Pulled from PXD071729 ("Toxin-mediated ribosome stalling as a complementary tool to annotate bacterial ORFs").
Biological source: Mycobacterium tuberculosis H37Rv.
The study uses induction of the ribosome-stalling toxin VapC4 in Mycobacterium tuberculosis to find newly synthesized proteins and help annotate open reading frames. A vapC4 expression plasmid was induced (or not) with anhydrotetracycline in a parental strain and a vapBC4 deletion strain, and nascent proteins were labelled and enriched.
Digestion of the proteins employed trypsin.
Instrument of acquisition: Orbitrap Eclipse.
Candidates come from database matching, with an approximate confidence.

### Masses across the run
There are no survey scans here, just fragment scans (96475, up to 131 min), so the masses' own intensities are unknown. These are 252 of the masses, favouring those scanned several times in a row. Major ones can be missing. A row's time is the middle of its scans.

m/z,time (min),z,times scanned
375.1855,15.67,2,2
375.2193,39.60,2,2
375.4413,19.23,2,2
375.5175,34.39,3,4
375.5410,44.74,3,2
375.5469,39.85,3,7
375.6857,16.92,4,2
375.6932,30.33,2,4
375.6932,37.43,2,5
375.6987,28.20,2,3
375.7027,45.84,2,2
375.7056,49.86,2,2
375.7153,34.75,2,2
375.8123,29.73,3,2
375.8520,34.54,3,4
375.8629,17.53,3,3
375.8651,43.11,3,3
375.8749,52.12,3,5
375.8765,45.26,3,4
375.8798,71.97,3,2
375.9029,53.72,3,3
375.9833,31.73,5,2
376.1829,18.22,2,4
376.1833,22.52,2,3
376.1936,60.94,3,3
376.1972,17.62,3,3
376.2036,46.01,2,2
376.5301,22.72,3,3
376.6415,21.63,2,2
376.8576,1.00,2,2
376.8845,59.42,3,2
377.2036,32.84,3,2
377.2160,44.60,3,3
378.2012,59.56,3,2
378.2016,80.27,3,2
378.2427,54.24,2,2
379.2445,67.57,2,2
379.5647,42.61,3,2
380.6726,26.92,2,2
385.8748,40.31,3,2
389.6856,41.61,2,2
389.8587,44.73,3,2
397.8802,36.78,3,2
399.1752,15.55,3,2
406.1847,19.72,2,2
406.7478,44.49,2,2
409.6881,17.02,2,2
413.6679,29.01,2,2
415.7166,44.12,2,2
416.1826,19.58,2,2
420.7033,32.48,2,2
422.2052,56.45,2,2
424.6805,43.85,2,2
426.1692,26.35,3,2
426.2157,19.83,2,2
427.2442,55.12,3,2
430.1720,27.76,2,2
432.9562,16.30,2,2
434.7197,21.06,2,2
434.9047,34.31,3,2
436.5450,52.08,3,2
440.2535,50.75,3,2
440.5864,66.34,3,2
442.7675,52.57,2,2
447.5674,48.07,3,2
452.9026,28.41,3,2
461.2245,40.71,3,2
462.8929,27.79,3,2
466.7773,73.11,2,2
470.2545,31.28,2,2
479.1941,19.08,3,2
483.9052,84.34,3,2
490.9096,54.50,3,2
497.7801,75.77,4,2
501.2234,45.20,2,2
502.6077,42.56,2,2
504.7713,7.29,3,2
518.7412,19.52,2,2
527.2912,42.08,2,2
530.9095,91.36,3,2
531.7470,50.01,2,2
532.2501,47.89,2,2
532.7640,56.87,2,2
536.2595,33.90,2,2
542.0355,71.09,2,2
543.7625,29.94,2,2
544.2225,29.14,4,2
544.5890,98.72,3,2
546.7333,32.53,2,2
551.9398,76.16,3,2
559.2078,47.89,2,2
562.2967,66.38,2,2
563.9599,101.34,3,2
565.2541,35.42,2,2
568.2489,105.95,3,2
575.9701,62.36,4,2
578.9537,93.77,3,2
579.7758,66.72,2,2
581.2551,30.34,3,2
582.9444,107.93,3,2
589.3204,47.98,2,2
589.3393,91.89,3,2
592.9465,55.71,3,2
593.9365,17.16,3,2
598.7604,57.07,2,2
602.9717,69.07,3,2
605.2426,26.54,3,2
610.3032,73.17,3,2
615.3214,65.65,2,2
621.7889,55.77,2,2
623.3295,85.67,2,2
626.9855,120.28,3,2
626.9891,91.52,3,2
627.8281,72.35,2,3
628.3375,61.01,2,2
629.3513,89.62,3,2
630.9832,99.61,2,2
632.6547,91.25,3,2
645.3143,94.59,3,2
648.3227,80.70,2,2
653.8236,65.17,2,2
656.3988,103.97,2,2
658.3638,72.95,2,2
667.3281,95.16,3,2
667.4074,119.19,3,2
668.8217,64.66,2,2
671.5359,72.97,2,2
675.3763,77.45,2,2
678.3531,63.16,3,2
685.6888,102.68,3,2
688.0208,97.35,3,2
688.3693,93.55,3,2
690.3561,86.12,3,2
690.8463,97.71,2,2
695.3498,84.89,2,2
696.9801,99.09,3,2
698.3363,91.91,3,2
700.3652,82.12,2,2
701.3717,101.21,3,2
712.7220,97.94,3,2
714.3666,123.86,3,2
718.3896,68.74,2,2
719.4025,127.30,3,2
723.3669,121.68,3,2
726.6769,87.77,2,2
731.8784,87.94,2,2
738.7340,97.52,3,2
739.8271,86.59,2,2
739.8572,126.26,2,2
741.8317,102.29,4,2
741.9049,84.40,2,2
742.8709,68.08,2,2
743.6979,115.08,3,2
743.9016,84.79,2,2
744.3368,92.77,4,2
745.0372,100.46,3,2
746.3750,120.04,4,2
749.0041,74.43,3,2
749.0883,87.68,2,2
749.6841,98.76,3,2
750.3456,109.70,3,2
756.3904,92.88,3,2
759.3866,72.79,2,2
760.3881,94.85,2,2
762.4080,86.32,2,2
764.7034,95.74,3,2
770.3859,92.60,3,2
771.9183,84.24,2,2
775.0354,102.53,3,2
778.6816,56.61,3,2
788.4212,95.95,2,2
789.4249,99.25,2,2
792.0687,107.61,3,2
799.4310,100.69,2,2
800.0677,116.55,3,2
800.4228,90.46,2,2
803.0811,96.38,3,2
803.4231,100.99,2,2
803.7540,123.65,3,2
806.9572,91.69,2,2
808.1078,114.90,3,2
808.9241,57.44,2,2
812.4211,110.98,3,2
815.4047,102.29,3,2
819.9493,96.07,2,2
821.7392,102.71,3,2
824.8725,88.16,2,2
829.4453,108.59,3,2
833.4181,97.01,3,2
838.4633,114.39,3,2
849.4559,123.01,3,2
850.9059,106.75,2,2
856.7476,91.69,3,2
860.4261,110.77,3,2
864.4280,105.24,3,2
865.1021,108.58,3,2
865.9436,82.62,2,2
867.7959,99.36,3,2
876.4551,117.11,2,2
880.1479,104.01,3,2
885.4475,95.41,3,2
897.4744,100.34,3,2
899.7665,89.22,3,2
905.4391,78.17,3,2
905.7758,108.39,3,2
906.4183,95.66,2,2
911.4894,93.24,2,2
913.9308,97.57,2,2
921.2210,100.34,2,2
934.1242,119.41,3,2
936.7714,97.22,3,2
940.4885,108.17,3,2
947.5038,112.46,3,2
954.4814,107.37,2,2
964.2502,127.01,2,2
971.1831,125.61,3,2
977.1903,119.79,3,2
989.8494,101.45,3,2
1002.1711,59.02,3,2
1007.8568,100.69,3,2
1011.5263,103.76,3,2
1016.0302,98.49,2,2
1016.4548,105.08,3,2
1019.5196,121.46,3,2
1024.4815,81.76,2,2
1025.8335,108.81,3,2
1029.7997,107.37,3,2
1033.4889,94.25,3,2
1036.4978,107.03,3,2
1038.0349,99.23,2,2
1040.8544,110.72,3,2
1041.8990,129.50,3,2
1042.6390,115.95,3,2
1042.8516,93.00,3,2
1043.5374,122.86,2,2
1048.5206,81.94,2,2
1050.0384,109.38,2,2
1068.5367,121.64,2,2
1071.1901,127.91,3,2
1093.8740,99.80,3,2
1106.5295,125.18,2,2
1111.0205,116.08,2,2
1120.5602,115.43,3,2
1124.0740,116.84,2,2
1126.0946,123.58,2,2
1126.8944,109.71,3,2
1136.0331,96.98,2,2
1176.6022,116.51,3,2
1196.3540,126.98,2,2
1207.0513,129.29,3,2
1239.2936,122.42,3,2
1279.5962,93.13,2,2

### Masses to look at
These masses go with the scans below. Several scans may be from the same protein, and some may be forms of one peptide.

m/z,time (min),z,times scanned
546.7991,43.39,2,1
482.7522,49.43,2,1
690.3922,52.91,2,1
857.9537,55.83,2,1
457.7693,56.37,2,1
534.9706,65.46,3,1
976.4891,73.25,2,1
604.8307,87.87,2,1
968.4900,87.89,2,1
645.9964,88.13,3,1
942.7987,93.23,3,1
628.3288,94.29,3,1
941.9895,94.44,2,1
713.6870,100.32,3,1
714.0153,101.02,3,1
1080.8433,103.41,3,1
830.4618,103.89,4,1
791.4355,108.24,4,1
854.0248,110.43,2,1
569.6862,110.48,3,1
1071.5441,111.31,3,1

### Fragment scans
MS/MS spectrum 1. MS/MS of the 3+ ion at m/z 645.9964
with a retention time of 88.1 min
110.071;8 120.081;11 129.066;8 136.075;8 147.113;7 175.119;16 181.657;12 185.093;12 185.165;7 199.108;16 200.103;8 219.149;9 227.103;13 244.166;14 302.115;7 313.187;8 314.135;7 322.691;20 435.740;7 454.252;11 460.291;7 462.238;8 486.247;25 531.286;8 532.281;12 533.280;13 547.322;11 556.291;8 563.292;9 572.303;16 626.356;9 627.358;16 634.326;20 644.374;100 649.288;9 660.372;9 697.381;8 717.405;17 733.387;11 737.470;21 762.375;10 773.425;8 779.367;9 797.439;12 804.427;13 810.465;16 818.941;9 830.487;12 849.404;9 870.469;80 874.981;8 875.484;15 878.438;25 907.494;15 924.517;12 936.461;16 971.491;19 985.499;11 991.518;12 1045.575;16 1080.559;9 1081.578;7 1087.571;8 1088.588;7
Peak identities: 147.11 (y1 +K) | 244.17 (y2 +P) | 462.24 (y4 +SM) | 563.29 (y5 +T) | 634.33 (y6 +A) | 733.39 (y7 +V) | 804.43 (y8 +A) | 1087.57 (y11 +PSV) | 649.29 (b6) | 762.38 (b7 +L) | 849.40 (b8 +S) | 185.09 (b2-H2O) | 314.14 (b3-H2O) | 136.08 (imm Y)
Candidate peptides:
  TTEPGYLSPSVAVATSMPK: 99%
From: Probable cytosol aminopeptidase (pepA, P9WHT3)
Probably mixed in: IAQLLEAAAADPEPSTAIR (3+, m/z 646.35): 175.12 (y1) | 313.19 (b3) | 460.29 (y4) | 547.32 (y5) | 644.37 (y6) | 870.47 (y8) | 985.50 (y9)

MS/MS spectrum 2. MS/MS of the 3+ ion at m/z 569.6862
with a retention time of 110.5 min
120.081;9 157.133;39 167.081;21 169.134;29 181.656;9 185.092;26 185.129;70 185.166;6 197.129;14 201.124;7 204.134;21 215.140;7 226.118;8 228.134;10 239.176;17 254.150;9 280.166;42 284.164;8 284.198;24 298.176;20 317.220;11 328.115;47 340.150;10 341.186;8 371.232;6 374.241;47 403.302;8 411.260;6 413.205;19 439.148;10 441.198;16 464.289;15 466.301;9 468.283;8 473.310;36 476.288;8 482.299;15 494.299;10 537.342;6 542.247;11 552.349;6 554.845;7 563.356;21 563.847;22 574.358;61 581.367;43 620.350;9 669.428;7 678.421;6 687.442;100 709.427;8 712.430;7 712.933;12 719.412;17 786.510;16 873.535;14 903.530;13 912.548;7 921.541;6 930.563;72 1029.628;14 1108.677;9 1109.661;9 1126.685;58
Peak identities: 204.13 (y2 +GK) | 317.22 (y3 +L) | 374.24 (y4 +G) | 473.31 (y5 +V) | 574.36 (y6 +T) | 687.44 (y7 +L) | 786.51 (y8 +V) | 873.54 (y9 +S) | 930.56 (y10 +G) | 1029.63 (y11 +V) | 1126.69 (y12 +P) | 563.85 (y12++) | 712.43 (y15++ +PSL) | 185.13 (b2 +LA) | 284.20 (b3 +V) | 468.28 (b5 +PS) | 581.37 (b6 +L) | 678.42 (b7 +P) | 921.54 (b10 +VGS) | 669.43 (y7-H2O) | 912.55 (y10-H2O) | 1108.68 (y12-H2O) | 1109.66 (y12-NH3) | 554.85 (y12-H2O++) | 563.36 (b6-H2O) | 903.53 (b10-H2O) | 157.13 (a2) | 167.08 (int PS-H2O) | 169.13 (int VP-CO) | 185.09 (int PS) | 197.13 (int VP) | 201.12 (int SL) | 215.14 (int LT) | 228.13 (int GLG) | 254.15 (int PVG) | 280.17 (int PSL-H2O) | 298.18 (int PSL) | 341.19 (int PVGS) | 371.23 (int LTVG) | 494.30 (int PSLPV)
Candidate peptides:
  LAVPSLPVGSVLTVGLGK: 99%
From: Probable cytosol aminopeptidase (pepA, P9WHT3)

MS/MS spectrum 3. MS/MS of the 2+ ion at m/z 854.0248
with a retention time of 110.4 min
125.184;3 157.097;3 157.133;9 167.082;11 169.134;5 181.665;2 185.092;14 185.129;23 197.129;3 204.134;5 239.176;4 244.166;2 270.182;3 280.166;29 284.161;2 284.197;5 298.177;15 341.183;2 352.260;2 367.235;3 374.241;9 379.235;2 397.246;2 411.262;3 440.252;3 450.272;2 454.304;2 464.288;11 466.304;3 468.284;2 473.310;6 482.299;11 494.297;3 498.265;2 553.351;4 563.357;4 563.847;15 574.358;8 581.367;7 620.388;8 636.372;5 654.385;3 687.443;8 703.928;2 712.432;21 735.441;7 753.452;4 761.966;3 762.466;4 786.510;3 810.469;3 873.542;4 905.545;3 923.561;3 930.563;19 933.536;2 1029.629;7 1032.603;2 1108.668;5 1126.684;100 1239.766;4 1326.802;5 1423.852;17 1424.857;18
The same neutral mass as scan 2, at another charge and at about the same time. Recurring here: scan 2's y7, y8, y9, y10, y11, y12, y12++ and y15++.
Peak identities: 204.13 (y2 +GK) | 374.24 (y4 +GL) | 473.31 (y5 +V) | 574.36 (y6 +T) | 687.44 (y7 +L) | 786.51 (y8 +V) | 873.54 (y9 +S) | 930.56 (y10 +G) | 1029.63 (y11 +V) | 1126.68 (y12 +P) | 563.85 (y12++) | 1239.77 (y13 +L) | 620.39 (y13++) | 1326.80 (y14 +S) | 1423.85 (y15 +P) | 712.43 (y15++) | 761.97 (y16++ +V) | 185.13 (b2 +LA) | 284.20 (b3 +V) | 468.28 (b5 +PS) | 581.37 (b6 +L) | 1108.67 (y12-H2O) | 753.45 (y16-NH3++) | 450.27 (b5-H2O) | 563.36 (b6-H2O) | 157.13 (a2) | 157.10 (int VG) | 167.08 (int PS-H2O) | 169.13 (int VP-CO) | 185.09 (int PS) | 197.13 (int VP) | 270.18 (int VGL) | 280.17 (int PSL-H2O) | 284.16 (int VPS) | 298.18 (int PSL) | 341.18 (int PVGS) | 367.24 (int LPVG) | 397.25 (int VPSL) | 440.25 (int PVGSV) | 494.30 (int PSLPV) | 762.47 (y16++ 13C) | 1424.86 (y15 13C)
Candidate peptides:
  LAVPSLPVGSVLTVGLGK: 99%
From: Probable cytosol aminopeptidase (pepA, P9WHT3)

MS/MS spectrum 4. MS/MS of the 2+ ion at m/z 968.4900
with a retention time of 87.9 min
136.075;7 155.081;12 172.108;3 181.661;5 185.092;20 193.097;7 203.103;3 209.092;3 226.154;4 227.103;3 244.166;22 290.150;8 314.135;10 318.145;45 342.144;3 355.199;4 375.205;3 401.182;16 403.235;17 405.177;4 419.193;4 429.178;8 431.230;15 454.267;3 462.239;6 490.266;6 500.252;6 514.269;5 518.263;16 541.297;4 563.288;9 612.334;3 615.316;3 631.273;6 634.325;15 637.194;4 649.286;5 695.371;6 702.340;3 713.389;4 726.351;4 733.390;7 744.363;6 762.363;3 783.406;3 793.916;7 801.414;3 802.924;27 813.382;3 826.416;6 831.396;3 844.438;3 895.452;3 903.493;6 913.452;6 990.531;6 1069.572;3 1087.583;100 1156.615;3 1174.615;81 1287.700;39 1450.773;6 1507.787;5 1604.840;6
Same neutral mass as scan 1, at another charge and at about the same time. The peaks in common include that scan's b6, b7, y2, y4, y5, y6, y7 and y11.
Peak identities: 244.17 (y2 +PK) | 375.21 (y3 +M) | 462.24 (y4 +S) | 563.29 (y5 +T) | 634.33 (y6 +A) | 733.39 (y7 +V) | 903.49 (y9 +VA) | 990.53 (y10 +S) | 1087.58 (y11 +P) | 1174.62 (y12 +S) | 1287.70 (y13 +L) | 1450.77 (y14 +Y) | 1507.79 (y15 +G) | 1604.84 (y16 +P) | 802.92 (y16++) | 203.10 (b2 +TT) | 649.29 (b6) | 762.36 (b7 +L) | 226.15 (y2-H2O) | 1069.57 (y11-H2O) | 1156.62 (y12-H2O) | 793.92 (y16-H2O++) | 185.09 (b2-H2O) | 314.14 (b3-H2O) | 631.27 (b6-H2O) | 744.36 (b7-H2O) | 831.40 (b8-H2O) | 155.08 (int PG) | 209.09 (int EP-H2O) | 227.10 (int EP) | 318.15 (int PGY) | 355.20 (int PSVA) | 431.23 (int PGYL) | 454.27 (int PSVAV) | 518.26 (int PGYLS) | 615.32 (int PGYLSP) | 136.08 (imm Y)
Candidate peptides:
  TTEPGYLSPSVAVATSMPK: 99%
From: Probable cytosol aminopeptidase (pepA, P9WHT3)

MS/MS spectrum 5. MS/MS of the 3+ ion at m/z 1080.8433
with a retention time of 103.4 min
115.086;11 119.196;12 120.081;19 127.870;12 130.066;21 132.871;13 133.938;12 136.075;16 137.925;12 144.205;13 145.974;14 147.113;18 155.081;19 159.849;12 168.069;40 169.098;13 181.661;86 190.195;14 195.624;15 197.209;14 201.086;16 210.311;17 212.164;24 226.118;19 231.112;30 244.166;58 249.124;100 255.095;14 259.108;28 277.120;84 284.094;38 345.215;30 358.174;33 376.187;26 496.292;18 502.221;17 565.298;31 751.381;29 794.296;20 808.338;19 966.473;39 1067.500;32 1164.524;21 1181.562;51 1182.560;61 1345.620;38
Peak identities: 147.11 (y1 +K) | 244.17 (y2 +P) | 345.22 (y3 +T) | 565.30 (y5 +GY) | 751.38 (y6 +W) | 966.47 (y9 +GSA) | 1181.56 (y11 +NT) | 277.12 (b2 +EF) | 376.19 (b3 +V) | 1164.52 (y11-NH3) | 259.11 (b2-H2O) | 358.17 (b3-H2O) | 249.12 (a2) | 155.08 (int GP) | 169.10 (int PA) | 201.09 (int AE) | 226.12 (int AGP) | 120.08 (imm F) | 136.08 (imm Y) | 1182.56 (y11 13C)
Candidate peptides:
  EFVAESVDWAHIDVAGPAYNTGSAWGYTPK selected as M+2: 80%
  EFVAESVDWAHIDVAGPAYN[Deamidated]TGSAWGYTPK selected as M+1: 10%
From: Probable cytosol aminopeptidase (pepA, P9WHT3)

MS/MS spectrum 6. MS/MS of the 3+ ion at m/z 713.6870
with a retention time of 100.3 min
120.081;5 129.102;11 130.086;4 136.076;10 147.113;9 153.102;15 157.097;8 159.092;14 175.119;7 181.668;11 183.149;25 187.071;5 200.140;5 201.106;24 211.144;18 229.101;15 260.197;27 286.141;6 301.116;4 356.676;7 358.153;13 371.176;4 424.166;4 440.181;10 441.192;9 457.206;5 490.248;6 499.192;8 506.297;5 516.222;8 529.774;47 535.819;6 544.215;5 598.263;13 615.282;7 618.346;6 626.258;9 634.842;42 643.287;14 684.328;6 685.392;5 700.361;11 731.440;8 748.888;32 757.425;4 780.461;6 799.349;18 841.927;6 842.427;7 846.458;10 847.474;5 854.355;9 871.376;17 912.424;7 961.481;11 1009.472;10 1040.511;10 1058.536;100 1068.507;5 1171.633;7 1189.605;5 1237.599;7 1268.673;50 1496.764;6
Peak identities: 147.11 (y1 +K) | 260.20 (y2 +L) | 490.25 (y4 +DD) | 618.35 (y5 +K) | 731.44 (y6 +L) | 846.46 (y7 +D) | 961.48 (y8 +D) | 1058.54 (y9 +P) | 529.77 (y9++) | 1171.63 (y10 +L) | 1268.67 (y11 +P) | 634.84 (y11++) | 700.36 (y12++ +M) | 1496.76 (y13 +P) | 748.89 (y13++) | 841.93 (y14++ +W) | 157.10 (b2 +VG) | 286.14 (b3 +E) | 457.21 (b5 +NG) | 643.29 (b6 +W) | 871.38 (b8 +PM) | 130.09 (y1-NH3) | 1040.51 (y9-H2O) | 440.18 (b5-NH3) | 626.26 (b6-NH3) | 854.36 (b8-NH3) | 129.10 (a2) | 183.15 (int PL-CO) | 187.07 (int GE) | 201.11 (int PM-CO) | 211.14 (int PL) | 229.10 (int PM) | 301.12 (int GEN) | 358.15 (int NGW) | 159.09 (imm W) | 842.43 (y14++ 13C)
Candidate peptides:
  VGENGWPMPLPDDLKDDLK: 99%
From: Probable cytosol aminopeptidase (pepA, P9WHT3)

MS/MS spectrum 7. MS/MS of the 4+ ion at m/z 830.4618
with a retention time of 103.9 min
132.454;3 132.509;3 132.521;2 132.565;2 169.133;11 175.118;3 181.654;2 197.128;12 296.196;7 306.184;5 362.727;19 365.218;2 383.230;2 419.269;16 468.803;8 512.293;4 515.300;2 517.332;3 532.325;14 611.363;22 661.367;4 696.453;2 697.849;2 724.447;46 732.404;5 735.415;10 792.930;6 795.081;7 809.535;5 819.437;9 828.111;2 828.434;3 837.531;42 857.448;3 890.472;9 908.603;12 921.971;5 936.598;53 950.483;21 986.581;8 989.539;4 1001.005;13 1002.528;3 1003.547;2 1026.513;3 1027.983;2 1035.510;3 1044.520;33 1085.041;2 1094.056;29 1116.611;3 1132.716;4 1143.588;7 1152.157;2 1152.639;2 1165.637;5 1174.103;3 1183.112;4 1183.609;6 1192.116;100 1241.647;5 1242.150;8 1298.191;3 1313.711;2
Peak identities: 175.12 (y1 +R) | 532.33 (y4 +PFL) | 661.37 (y5 +E) | 732.40 (y6 +A) | 819.44 (y7 +S) | 890.47 (y8 +A) | 989.54 (y9 +V) | 1313.71 (y13) | 735.42 (y14++ +R) | 792.93 (y15++ +D) | 857.45 (y16++ +E) | 921.97 (y17++ +E) | 950.48 (y18++ +G) | 1001.01 (y19++ +T) | 1044.52 (y20++ +S) | 1094.06 (y21++ +V) | 1143.59 (y22++ +V) | 1192.12 (y23++ +P) | 795.08 (y23+++) | 1241.65 (y24++ +V) | 1298.19 (y25++ +I) | 512.29 (b6) | 611.36 (b7 +V) | 306.18 (b7++) | 724.45 (b8 +L) | 362.73 (b8++) | 837.53 (b9 +I) | 419.27 (b9++) | 936.60 (b10 +V) | 468.80 (b10++) | 517.33 (b11++ +P) | 1132.72 (b12 +V) | 1003.55 (b20++) | 1165.64 (b24++) | 515.30 (y4-NH3) | 1035.51 (y20-H2O++) | 1085.04 (y21-H2O++) | 1183.11 (y23-H2O++) | 1183.61 (y23-NH3++) | 696.45 (a8) | 809.54 (a9) | 908.60 (a10) | 169.13 (int VP-CO) | 197.13 (int VP) | 296.20 (int VPV) | 383.23 (int PVVS) | 1242.15 (y24++ 13C)
Candidate peptides:
  RGVGAAVLIVPVVSTGEEDRPGAVVASAEPFLR: 99%
From: Probable cytosol aminopeptidase (pepA, P9WHT3)

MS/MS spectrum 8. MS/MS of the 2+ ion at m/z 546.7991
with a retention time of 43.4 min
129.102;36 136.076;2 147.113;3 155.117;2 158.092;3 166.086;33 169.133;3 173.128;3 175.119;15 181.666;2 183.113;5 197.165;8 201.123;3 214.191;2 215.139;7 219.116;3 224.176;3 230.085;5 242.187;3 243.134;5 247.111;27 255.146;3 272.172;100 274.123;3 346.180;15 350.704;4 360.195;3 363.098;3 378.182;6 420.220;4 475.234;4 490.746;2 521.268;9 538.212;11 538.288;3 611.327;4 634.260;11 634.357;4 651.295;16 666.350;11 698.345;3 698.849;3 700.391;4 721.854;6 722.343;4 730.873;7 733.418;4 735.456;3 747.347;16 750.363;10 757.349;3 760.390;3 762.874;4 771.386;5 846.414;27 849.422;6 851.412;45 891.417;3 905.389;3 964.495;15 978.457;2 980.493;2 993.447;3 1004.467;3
Peak identities: 147.11 (y1 +K) | 378.18 (y3 +C[Carbamidomethyl]A) | 538.21 (y4 +C[Carbamidomethyl]) | 651.30 (y5 +L) | 750.36 (y6 +V) | 851.41 (y7 +T) | 964.50 (y8 +I) | 242.19 (b2 +KI) | 129.10 (y1-H2O) | 201.12 (y2-NH3) | 224.18 (b2-H2O) | 214.19 (a2) | 538.29 (prec-NH3++)
Candidate peptides:
  KITVLC[Carbamidomethyl]C[Carbamidomethyl]AK: 99%
From: Probable cytosol aminopeptidase (pepA, P9WHT3)
Probably mixed in: VM[Oxidation]VIC[Carbamidomethyl]SDPR (2+, m/z 546.76): 175.12 (y1) | 247.11 (b2) | 272.17 (y2) | 346.18 (b3) | 634.26 (y5) | 747.35 (y6) | 846.41 (y7) | 993.45 (y8)

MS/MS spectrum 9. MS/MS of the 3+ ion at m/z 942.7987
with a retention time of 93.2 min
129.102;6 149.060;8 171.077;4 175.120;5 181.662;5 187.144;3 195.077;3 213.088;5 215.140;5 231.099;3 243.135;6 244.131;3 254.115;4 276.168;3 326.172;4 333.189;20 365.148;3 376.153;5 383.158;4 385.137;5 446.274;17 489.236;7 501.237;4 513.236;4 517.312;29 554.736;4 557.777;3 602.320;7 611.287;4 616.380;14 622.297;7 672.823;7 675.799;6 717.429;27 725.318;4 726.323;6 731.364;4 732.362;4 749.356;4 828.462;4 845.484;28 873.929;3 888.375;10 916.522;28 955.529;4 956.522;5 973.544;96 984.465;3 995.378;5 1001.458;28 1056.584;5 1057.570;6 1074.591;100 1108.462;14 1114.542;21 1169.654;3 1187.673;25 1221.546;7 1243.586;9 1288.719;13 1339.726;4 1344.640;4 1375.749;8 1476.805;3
Peak identities: 175.12 (y1 +R) | 276.17 (y2 +T) | 333.19 (y3 +G) | 446.27 (y4 +L) | 517.31 (y5 +A) | 616.38 (y6 +V) | 717.43 (y7 +T) | 845.48 (y8 +Q) | 916.52 (y9 +A) | 973.54 (y10 +G) | 1074.59 (y11 +T) | 1187.67 (y12 +L) | 1288.72 (y13 +T) | 1375.75 (y14 +S) | 1476.81 (y15 +T) | 995.38 (b8) | 1108.46 (b9 +L) | 554.74 (b9++) | 1221.55 (b10 +I) | 675.80 (b11++ +E) | 726.32 (b12++ +T) | 828.46 (y8-NH3) | 955.53 (y10-H2O) | 956.52 (y10-NH3) | 1056.58 (y11-H2O) | 1057.57 (y11-NH3) | 1169.65 (y12-H2O) | 187.14 (int TL-CO) | 213.09 (int ET-H2O) | 215.14 (int TL) | 231.10 (int ET) | 243.14 (int IE) | 244.13 (int DK)
Candidate peptides:
  AC[Carbamidomethyl]EDKP[Oxidation]DYLIETSTLTGAQTVALGTR: 65%
From: Probable cytosol aminopeptidase (pepA, P9WHT3), if the peptide is right

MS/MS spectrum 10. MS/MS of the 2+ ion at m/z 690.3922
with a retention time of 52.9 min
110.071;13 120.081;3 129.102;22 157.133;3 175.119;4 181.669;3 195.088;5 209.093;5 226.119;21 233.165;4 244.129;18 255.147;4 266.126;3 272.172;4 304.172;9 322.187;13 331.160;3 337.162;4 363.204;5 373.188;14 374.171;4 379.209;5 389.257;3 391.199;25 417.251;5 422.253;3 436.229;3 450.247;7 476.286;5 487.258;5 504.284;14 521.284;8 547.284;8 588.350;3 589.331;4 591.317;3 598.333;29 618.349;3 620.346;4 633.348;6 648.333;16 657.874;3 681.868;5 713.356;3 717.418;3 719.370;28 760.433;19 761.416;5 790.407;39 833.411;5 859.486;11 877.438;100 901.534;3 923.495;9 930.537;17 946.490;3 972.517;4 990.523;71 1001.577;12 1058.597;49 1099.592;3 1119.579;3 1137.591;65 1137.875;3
Peak identities: 175.12 (y1 +R) | 588.35 (y6) | 760.43 (y8 +AT) | 930.54 (y10 +AV) | 1001.58 (y11 +A) | 1058.60 (y12 +G) | 598.33 (y13++ +H) | 322.19 (b3 +ALH) | 379.21 (b4 +G) | 450.25 (b5 +A) | 521.28 (b6 +A) | 620.35 (b7 +V) | 589.33 (y13-H2O++) | 157.13 (a2) | 422.25 (a5) | 266.13 (int HGA) | 337.16 (int HGAA) | 110.07 (imm H)
Candidate peptides:
  ALHGAAVATAVATAR: 99%
From: Probable cytosol aminopeptidase (pepA, P9WHT3)
Probably mixed in: DKFLSAATSSTPR (2+, m/z 690.86): 244.13 (b2) | 272.17 (y2) | 391.20 (b3) | 504.28 (b4) | 547.28 (y5) | 591.32 (b5) | 648.33 (y6) | 719.37 (y7) | 790.41 (y8) | 877.44 (y9) | 990.52 (y10) | 1137.59 (y11)

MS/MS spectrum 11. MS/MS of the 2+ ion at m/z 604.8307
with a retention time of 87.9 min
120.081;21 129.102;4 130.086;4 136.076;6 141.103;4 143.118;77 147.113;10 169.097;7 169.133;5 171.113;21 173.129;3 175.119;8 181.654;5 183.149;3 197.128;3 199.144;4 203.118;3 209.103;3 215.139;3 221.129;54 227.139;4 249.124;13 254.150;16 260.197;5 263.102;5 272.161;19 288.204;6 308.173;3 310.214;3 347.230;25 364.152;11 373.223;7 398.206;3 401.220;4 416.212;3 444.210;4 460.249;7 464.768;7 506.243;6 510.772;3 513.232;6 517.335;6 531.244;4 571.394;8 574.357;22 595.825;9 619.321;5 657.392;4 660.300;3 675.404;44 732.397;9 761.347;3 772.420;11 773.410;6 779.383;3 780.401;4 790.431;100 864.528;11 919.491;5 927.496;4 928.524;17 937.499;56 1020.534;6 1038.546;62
Peak identities: 147.11 (y1 +K) | 260.20 (y2 +I) | 347.23 (y3 +S) | 517.34 (y5 +GI) | 574.36 (y6 +G) | 675.40 (y7 +T) | 790.43 (y8 +D) | 937.50 (y9 +F) | 1038.55 (y10 +T) | 171.11 (b2 +GI) | 272.16 (b3 +T) | 129.10 (y1-H2O) | 130.09 (y1-NH3) | 657.39 (y7-H2O) | 772.42 (y8-H2O) | 773.41 (y8-NH3) | 919.49 (y9-H2O) | 460.25 (y9-H2O++) | 1020.53 (y10-H2O) | 510.77 (y10-H2O++) | 254.15 (b3-H2O) | 401.22 (b4-H2O) | 143.12 (a2) | 595.83 (prec-H2O++) | 197.13 (int IT-H2O) | 215.14 (int IT) | 221.13 (int TF-CO) | 249.12 (int TF) | 263.10 (int FD) | 364.15 (int TFD) | 120.08 (imm F)
Candidate peptides:
  GITFDTGGISIK: 99%
From: Probable cytosol aminopeptidase (pepA, P9WHT3)

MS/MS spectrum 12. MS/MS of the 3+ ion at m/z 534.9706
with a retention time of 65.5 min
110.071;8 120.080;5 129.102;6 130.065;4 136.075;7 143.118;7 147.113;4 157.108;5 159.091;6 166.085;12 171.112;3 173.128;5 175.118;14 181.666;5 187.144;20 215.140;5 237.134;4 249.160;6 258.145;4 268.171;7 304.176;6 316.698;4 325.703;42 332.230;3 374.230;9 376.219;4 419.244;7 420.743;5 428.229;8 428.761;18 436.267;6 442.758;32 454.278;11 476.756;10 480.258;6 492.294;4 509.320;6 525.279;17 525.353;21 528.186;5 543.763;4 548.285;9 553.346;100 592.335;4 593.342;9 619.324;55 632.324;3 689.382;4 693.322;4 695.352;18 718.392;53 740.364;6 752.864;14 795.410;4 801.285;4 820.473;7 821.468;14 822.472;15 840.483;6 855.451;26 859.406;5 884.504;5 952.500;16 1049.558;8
Peak identities: none
Candidate peptides: no reliable match

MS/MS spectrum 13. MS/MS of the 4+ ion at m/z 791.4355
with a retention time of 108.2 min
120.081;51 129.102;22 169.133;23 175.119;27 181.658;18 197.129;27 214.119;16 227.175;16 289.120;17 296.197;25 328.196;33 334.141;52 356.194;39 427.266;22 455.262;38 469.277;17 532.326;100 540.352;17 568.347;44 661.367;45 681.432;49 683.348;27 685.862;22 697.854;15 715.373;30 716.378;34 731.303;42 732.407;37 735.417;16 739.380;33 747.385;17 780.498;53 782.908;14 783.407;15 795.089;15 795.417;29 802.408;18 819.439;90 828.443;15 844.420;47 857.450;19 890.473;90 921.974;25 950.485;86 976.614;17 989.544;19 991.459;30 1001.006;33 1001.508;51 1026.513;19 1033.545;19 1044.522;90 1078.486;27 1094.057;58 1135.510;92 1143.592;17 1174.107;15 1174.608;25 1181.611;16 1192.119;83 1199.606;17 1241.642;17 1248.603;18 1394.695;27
Relative to scan 7, the neutral mass is about 156.11 Da lighter. Shared peaks include that scan's y18++, y19++, y20++, y21++, y22++, y23++, y23+++ and y24++. Shifted by that mass: that scan's b6 to 356.19 (b5 here), b7 to 455.26 (b6 here), b8 to 568.35 (b7 here), b9 to 681.43 (b8 here), b10 to 780.50 (b9 here).
Peak identities: 175.12 (y1 +R) | 532.33 (y4 +PFL) | 661.37 (y5 +E) | 732.41 (y6 +A) | 819.44 (y7 +S) | 890.47 (y8 +A) | 989.54 (y9 +V) | 735.42 (y14++) | 857.45 (y16++ +ED) | 921.97 (y17++ +E) | 950.49 (y18++ +G) | 1001.01 (y19++ +T) | 1044.52 (y20++ +S) | 1094.06 (y21++ +V) | 1143.59 (y22++ +V) | 1192.12 (y23++ +P) | 795.09 (y23+++) | 1241.64 (y24++ +V) | 214.12 (b3 +GVG) | 356.19 (b5 +AA) | 455.26 (b6 +V) | 568.35 (b7 +L) | 681.43 (b8 +I) | 780.50 (b9 +V) | 976.61 (b11 +PV) | 715.37 (y6-NH3) | 802.41 (y7-NH3) | 129.10 (a2) | 328.20 (a5) | 427.27 (a6) | 540.35 (a7) | 169.13 (int VP-CO) | 197.13 (int VP) | 227.18 (int LI) | 296.20 (int VPV) | 120.08 (imm F) | 795.42 (y23+++ 13C) | 1001.51 (y19++ 13C)
Candidate peptides:
  GVGAAVLIVPVVSTGEEDRPGAVVASAEPFLR: 99%
From: Probable cytosol aminopeptidase (pepA, P9WHT3)

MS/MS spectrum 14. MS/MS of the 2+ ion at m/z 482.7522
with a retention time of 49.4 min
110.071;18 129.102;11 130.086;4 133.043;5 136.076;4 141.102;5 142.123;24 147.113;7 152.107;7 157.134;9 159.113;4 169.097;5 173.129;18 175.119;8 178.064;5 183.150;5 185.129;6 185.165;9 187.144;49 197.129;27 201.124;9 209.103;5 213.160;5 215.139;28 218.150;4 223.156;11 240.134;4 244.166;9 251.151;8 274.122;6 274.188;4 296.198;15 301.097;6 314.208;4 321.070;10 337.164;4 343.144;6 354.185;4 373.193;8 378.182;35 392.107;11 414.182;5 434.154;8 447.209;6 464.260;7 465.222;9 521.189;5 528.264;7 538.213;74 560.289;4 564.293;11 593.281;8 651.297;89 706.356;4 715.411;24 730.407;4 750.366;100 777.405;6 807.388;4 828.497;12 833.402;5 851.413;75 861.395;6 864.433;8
Relative to scan 8, the neutral mass is about 128.09 Da lighter. Recurring here: scan 8's y1, y3, y4, y5, y6 and y7.
Peak identities: 147.11 (y1 +K) | 218.15 (y2 +A) | 378.18 (y3 +C[Carbamidomethyl]) | 538.21 (y4 +C[Carbamidomethyl]) | 651.30 (y5 +L) | 750.37 (y6 +V) | 851.41 (y7 +T) | 215.14 (b2 +IT) | 314.21 (b3 +V) | 129.10 (y1-H2O) | 130.09 (y1-NH3) | 201.12 (y2-NH3) | 521.19 (y4-NH3) | 833.40 (y7-H2O) | 197.13 (b2-H2O) | 296.20 (b3-H2O) | 187.14 (a2) | 185.17 (int VL-CO) | 213.16 (int VL) | 274.12 (int LC[Carbamidomethyl]) | 321.07 (int C[Carbamidomethyl]C[Carbamidomethyl]) | 373.19 (int VLC[Carbamidomethyl]) | 392.11 (int C[Carbamidomethyl]C[Carbamidomethyl]A) | 434.15 (int LC[Carbamidomethyl]C[Carbamidomethyl]) | 133.04 (imm C(cam))
Candidate peptides:
  ITVLC[Carbamidomethyl]C[Carbamidomethyl]AK: 99%
From: Probable cytosol aminopeptidase (pepA, P9WHT3)

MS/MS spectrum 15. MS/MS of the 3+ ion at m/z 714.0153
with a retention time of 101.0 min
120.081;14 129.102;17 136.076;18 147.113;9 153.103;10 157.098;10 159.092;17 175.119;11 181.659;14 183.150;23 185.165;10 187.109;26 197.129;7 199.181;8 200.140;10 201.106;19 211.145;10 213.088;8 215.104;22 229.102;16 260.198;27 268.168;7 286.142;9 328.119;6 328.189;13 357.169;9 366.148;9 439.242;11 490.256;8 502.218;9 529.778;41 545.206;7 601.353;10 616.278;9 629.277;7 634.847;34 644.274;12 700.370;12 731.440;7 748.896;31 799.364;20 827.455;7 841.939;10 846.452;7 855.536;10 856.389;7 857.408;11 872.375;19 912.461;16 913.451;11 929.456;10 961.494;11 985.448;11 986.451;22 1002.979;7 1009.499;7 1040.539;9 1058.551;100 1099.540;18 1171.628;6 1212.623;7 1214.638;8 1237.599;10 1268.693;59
Against scan 6, the neutral mass is about 0.98 Da heavier. Recurring here: scan 6's y9, y9++, y10, y11, y11++, y12++, y13++ and y14++. Moved by the same mass: scan 6's b6 to 644.27, b8 to 872.38.
Peak identities: 147.11 (y1 +K) | 260.20 (y2 +L) | 490.26 (y4 +DD) | 731.44 (y6 +LK) | 846.45 (y7 +D) | 961.49 (y8 +D) | 1058.55 (y9 +P) | 529.78 (y9++) | 1171.63 (y10 +L) | 1268.69 (y11 +P) | 634.85 (y11++) | 700.37 (y12++ +M) | 748.90 (y13++ +P) | 841.94 (y14++ +W) | 157.10 (b2 +VG) | 286.14 (b3 +E) | 644.27 (b6 +N[Deamidated]GW) | 872.38 (b8 +PM) | 1040.54 (y9-H2O) | 129.10 (a2) | 616.28 (a6) | 183.15 (int PL-CO) | 201.11 (int PM-CO) | 211.15 (int PL) | 213.09 (int PD) | 229.10 (int PM) | 328.12 (int PDD) | 439.24 (int PMPL) | 159.09 (imm W)
Candidate peptides:
  VGEN[Deamidated]GWPMPLPDDLKDDLK: 95%
From: Probable cytosol aminopeptidase (pepA, P9WHT3)

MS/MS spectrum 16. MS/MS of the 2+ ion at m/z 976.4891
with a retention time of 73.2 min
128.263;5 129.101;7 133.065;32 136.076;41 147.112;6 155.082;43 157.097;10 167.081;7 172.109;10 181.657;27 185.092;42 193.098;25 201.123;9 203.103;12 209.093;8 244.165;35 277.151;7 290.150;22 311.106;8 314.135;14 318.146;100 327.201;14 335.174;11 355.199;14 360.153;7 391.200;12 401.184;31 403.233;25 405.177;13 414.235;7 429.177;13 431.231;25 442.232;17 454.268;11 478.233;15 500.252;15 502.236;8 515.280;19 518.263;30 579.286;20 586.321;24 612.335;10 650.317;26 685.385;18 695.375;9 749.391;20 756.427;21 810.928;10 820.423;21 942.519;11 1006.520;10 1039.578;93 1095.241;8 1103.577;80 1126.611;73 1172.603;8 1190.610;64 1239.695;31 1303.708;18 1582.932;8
Against scan 1, this peptide measures about 16.00 Da heavier. The peaks in common include that scan's y1 and y2. Shifted by that mass: that scan's y4 to 478.23, y5 to 579.29, y6 to 650.32, y7 to 749.39, y8 to 820.42.
Peak identities: 147.11 (y1 +K) | 244.17 (y2 +P) | 391.20 (y3 +M[Oxidation]) | 478.23 (y4 +S) | 579.29 (y5 +T) | 650.32 (y6 +A) | 749.39 (y7 +V) | 820.42 (y8 +A) | 1006.52 (y10 +SV) | 1103.58 (y11 +P) | 1190.61 (y12 +S) | 203.10 (b2 +TT) | 129.10 (y1-H2O) | 327.20 (y3-CH4SO) | 414.24 (y4-CH4SO) | 515.28 (y5-CH4SO) | 586.32 (y6-CH4SO) | 685.39 (y7-CH4SO) | 756.43 (y8-CH4SO) | 942.52 (y10-CH4SO) | 1039.58 (y11-CH4SO) | 1126.61 (y12-CH4SO) | 1172.60 (y12-H2O) | 1239.70 (y13-CH4SO) | 185.09 (b2-H2O) | 314.14 (b3-H2O) | 318.15 (int PGY) | 355.20 (int PSVA) | 431.23 (int PGYL) | 454.27 (int PSVAV) | 518.26 (int PGYLS) | 136.08 (imm Y)
Candidate peptides:
  TTEPGYLSPSVAVATSM[Oxidation]PK: 99%
From: Probable cytosol aminopeptidase (pepA, P9WHT3)

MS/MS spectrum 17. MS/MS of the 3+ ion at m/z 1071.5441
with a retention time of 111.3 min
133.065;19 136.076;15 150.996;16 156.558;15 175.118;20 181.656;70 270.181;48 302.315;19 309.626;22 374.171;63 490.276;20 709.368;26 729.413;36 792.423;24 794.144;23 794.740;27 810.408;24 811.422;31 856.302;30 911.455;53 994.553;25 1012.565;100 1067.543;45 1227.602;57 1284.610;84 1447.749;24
Peak identities: none
Candidate peptides: unassigned

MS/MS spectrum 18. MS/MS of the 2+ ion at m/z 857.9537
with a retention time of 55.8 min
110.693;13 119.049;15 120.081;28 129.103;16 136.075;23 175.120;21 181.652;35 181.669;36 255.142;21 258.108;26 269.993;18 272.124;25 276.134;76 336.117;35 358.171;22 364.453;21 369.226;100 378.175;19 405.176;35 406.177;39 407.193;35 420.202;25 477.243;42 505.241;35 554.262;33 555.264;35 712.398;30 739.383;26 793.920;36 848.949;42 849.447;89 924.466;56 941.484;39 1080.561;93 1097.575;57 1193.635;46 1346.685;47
Peak identities: 175.12 (y1 +R) | 369.23 (y3 +PP) | 941.48 (y9) | 1097.58 (y11 +GV) | 712.40 (y15++) | 793.92 (y16++ +Y) | 406.18 (b5) | 505.24 (b6 +V) | 1346.69 (b15) | 255.14 (y2-NH3) | 739.38 (y7-NH3) | 924.47 (y9-NH3) | 1080.56 (y11-NH3) | 1193.64 (y12-NH3) | 477.24 (a6) | 848.95 (prec-H2O++) | 849.45 (prec-NH3++) | 136.08 (imm Y)
Candidate peptides:
  AGYGGVIGVGQGSSRPPR: 90%
From: Probable cytosol aminopeptidase (pepA, P9WHT3)

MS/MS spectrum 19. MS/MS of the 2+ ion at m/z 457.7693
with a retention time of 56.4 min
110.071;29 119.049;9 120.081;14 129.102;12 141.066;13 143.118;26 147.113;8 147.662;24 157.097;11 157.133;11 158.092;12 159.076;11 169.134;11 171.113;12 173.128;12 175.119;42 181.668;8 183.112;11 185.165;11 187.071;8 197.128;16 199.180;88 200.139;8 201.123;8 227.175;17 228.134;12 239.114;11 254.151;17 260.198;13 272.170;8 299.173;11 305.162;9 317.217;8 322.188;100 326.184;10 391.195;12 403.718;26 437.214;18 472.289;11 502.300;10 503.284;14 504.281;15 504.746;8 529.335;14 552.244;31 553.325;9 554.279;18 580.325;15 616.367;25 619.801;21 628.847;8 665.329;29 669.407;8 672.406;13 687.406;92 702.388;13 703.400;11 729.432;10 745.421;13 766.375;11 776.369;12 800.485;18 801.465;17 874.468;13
Peak identities: 147.11 (y1 +K) | 529.34 (y5) | 616.37 (y6 +S) | 687.41 (y7 +A) | 800.49 (y8 +L) | 228.13 (b2 +NL) | 299.17 (b3 +A) | 129.10 (y1-H2O) | 201.12 (y2-NH3) | 200.14 (a2)
Candidate peptides:
  NLASPTIAK: 85%
From: Putative lipoprotein LprE (lprE, P9WK49)

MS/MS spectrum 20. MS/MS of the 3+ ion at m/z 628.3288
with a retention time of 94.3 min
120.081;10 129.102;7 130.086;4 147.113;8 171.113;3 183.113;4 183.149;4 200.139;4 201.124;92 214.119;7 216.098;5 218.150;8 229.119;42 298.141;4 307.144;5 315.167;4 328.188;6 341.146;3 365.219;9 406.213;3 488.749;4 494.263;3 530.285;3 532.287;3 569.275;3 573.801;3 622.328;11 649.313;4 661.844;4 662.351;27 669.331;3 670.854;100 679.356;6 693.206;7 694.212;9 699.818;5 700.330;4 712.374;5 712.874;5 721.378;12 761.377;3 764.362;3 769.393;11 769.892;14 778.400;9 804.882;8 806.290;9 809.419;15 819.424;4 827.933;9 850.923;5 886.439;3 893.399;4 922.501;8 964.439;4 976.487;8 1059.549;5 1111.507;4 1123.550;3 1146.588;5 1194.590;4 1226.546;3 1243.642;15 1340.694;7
Peak identities: 147.11 (y1 +K) | 218.15 (y2 +A) | 365.22 (y3 +F) | 183.11 (y3++) | 494.26 (y4 +E) | 662.35 (y6 +PA) | 809.42 (y7 +F) | 922.50 (y8 +L) | 530.29 (y9++ +H) | 1146.59 (y10 +S) | 573.80 (y10++) | 1243.64 (y11 +P) | 622.33 (y11++) | 1340.69 (y12 +P) | 670.85 (y12++) | 721.38 (y13++ +T) | 778.40 (y14++ +N) | 827.93 (y15++ +V) | 229.12 (b2 +DL) | 328.19 (b3 +V) | 129.10 (y1-H2O) | 130.09 (y1-NH3) | 200.14 (y2-H2O) | 661.84 (y12-H2O++) | 712.37 (y13-H2O++) | 769.39 (y14-H2O++) | 769.89 (y14-NH3++) | 819.42 (y15-NH3++) | 201.12 (a2) | 214.12 (int VN) | 216.10 (int NT) | 298.14 (int PAE) | 315.17 (int VNT) | 532.29 (int PPSHL) | 679.36 (int PPSHLF) | 120.08 (imm F) | 712.87 (y13-H2O++ 13C)
Candidate peptides:
  DLVNTPPSHLFPAEFAK: 99%
From: Probable cytosol aminopeptidase (pepA, P9WHT3)

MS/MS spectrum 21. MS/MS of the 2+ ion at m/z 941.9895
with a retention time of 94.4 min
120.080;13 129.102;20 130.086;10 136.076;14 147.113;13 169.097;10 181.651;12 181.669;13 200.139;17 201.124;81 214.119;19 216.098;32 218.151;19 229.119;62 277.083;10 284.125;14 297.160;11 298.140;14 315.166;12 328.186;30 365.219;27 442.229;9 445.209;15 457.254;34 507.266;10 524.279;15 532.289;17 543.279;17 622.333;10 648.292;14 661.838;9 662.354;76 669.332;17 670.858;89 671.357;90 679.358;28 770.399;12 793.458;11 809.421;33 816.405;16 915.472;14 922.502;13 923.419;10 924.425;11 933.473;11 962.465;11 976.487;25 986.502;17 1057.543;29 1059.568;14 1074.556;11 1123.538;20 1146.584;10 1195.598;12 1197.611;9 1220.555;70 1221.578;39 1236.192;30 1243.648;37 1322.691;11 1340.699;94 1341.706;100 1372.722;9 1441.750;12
The same neutral mass as scan 20, in a different charge state and at about the same time. The peaks in common include scan 20's y6, y7, y8, y10, y11, y11++, y12 and y12++.
Peak identities: 147.11 (y1 +K) | 218.15 (y2 +A) | 365.22 (y3 +F) | 662.35 (y6 +PAE) | 809.42 (y7 +F) | 922.50 (y8 +L) | 1059.57 (y9 +H) | 1146.58 (y10 +S) | 1243.65 (y11 +P) | 622.33 (y11++) | 1340.70 (y12 +P) | 670.86 (y12++) | 1441.75 (y13 +T) | 229.12 (b2 +DL) | 328.19 (b3 +V) | 442.23 (b4 +N) | 543.28 (b5 +T) | 1074.56 (b10) | 129.10 (y1-H2O) | 130.09 (y1-NH3) | 200.14 (y2-H2O) | 1322.69 (y12-H2O) | 661.84 (y12-H2O++) | 1057.54 (b10-NH3) | 201.12 (a2) | 933.47 (prec-NH3++) | 169.10 (int PA) | 214.12 (int VN) | 216.10 (int NT) | 298.14 (int PAE) | 315.17 (int VNT) | 445.21 (int FPAE) | 532.29 (int PPSHL) | 679.36 (int PPSHLF) | 120.08 (imm F) | 671.36 (y12++ 13C) | 1341.71 (y12 13C)
Candidate peptides:
  DLVNTPPSHLFPAEFAK: 99%
From: Probable cytosol aminopeptidase (pepA, P9WHT3)

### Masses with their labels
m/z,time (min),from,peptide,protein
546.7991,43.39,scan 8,KITVLC[Carbamidomethyl]C[Carbamidomethyl]AK,pepA
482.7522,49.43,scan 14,ITVLC[Carbamidomethyl]C[Carbamidomethyl]AK,pepA
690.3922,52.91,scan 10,ALHGAAVATAVATAR,pepA
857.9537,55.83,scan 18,AGYGGVIGVGQGSSRPPR,pepA
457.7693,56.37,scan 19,NLASPTIAK,lprE
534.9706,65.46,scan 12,unassigned,-
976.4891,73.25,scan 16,TTEPGYLSPSVAVATSM[Oxidation]PK,pepA
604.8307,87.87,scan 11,GITFDTGGISIK,pepA
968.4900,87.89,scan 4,TTEPGYLSPSVAVATSMPK,pepA
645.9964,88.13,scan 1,TTEPGYLSPSVAVATSMPK,pepA
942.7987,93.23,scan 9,AC[Carbamidomethyl]EDKP[Oxidation]DYLIETSTLTGAQTVALGTR (uncertain),"pepA, if the peptide is right"
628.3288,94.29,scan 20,DLVNTPPSHLFPAEFAK,pepA
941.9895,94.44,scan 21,DLVNTPPSHLFPAEFAK,pepA
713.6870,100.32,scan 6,VGENGWPMPLPDDLKDDLK,pepA
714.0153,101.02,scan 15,VGEN[Deamidated]GWPMPLPDDLKDDLK,pepA
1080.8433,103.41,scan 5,EFVAESVDWAHIDVAGPAYNTGSAWGYTPK selected as M+2 (uncertain),pepA
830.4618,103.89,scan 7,RGVGAAVLIVPVVSTGEEDRPGAVVASAEPFLR,pepA
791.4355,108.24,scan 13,GVGAAVLIVPVVSTGEEDRPGAVVASAEPFLR,pepA
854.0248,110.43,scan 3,LAVPSLPVGSVLTVGLGK,pepA
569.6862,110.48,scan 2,LAVPSLPVGSVLTVGLGK,pepA
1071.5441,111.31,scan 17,unassigned,-

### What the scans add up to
- Scans 1, 2, 3, 4, 5, 6, 7, 8, 10, 11, 13, 14, 15, 16, 18, 20 and 21: 12 peptides of Probable cytosol aminopeptidase (pepA, P9WHT3). These scans cover residues 2-53, 79-96, 167-175, 181-212, 236-253, 280-291, 421-439 and 465-494 of its 515 residues. Scan 9 may belong here too.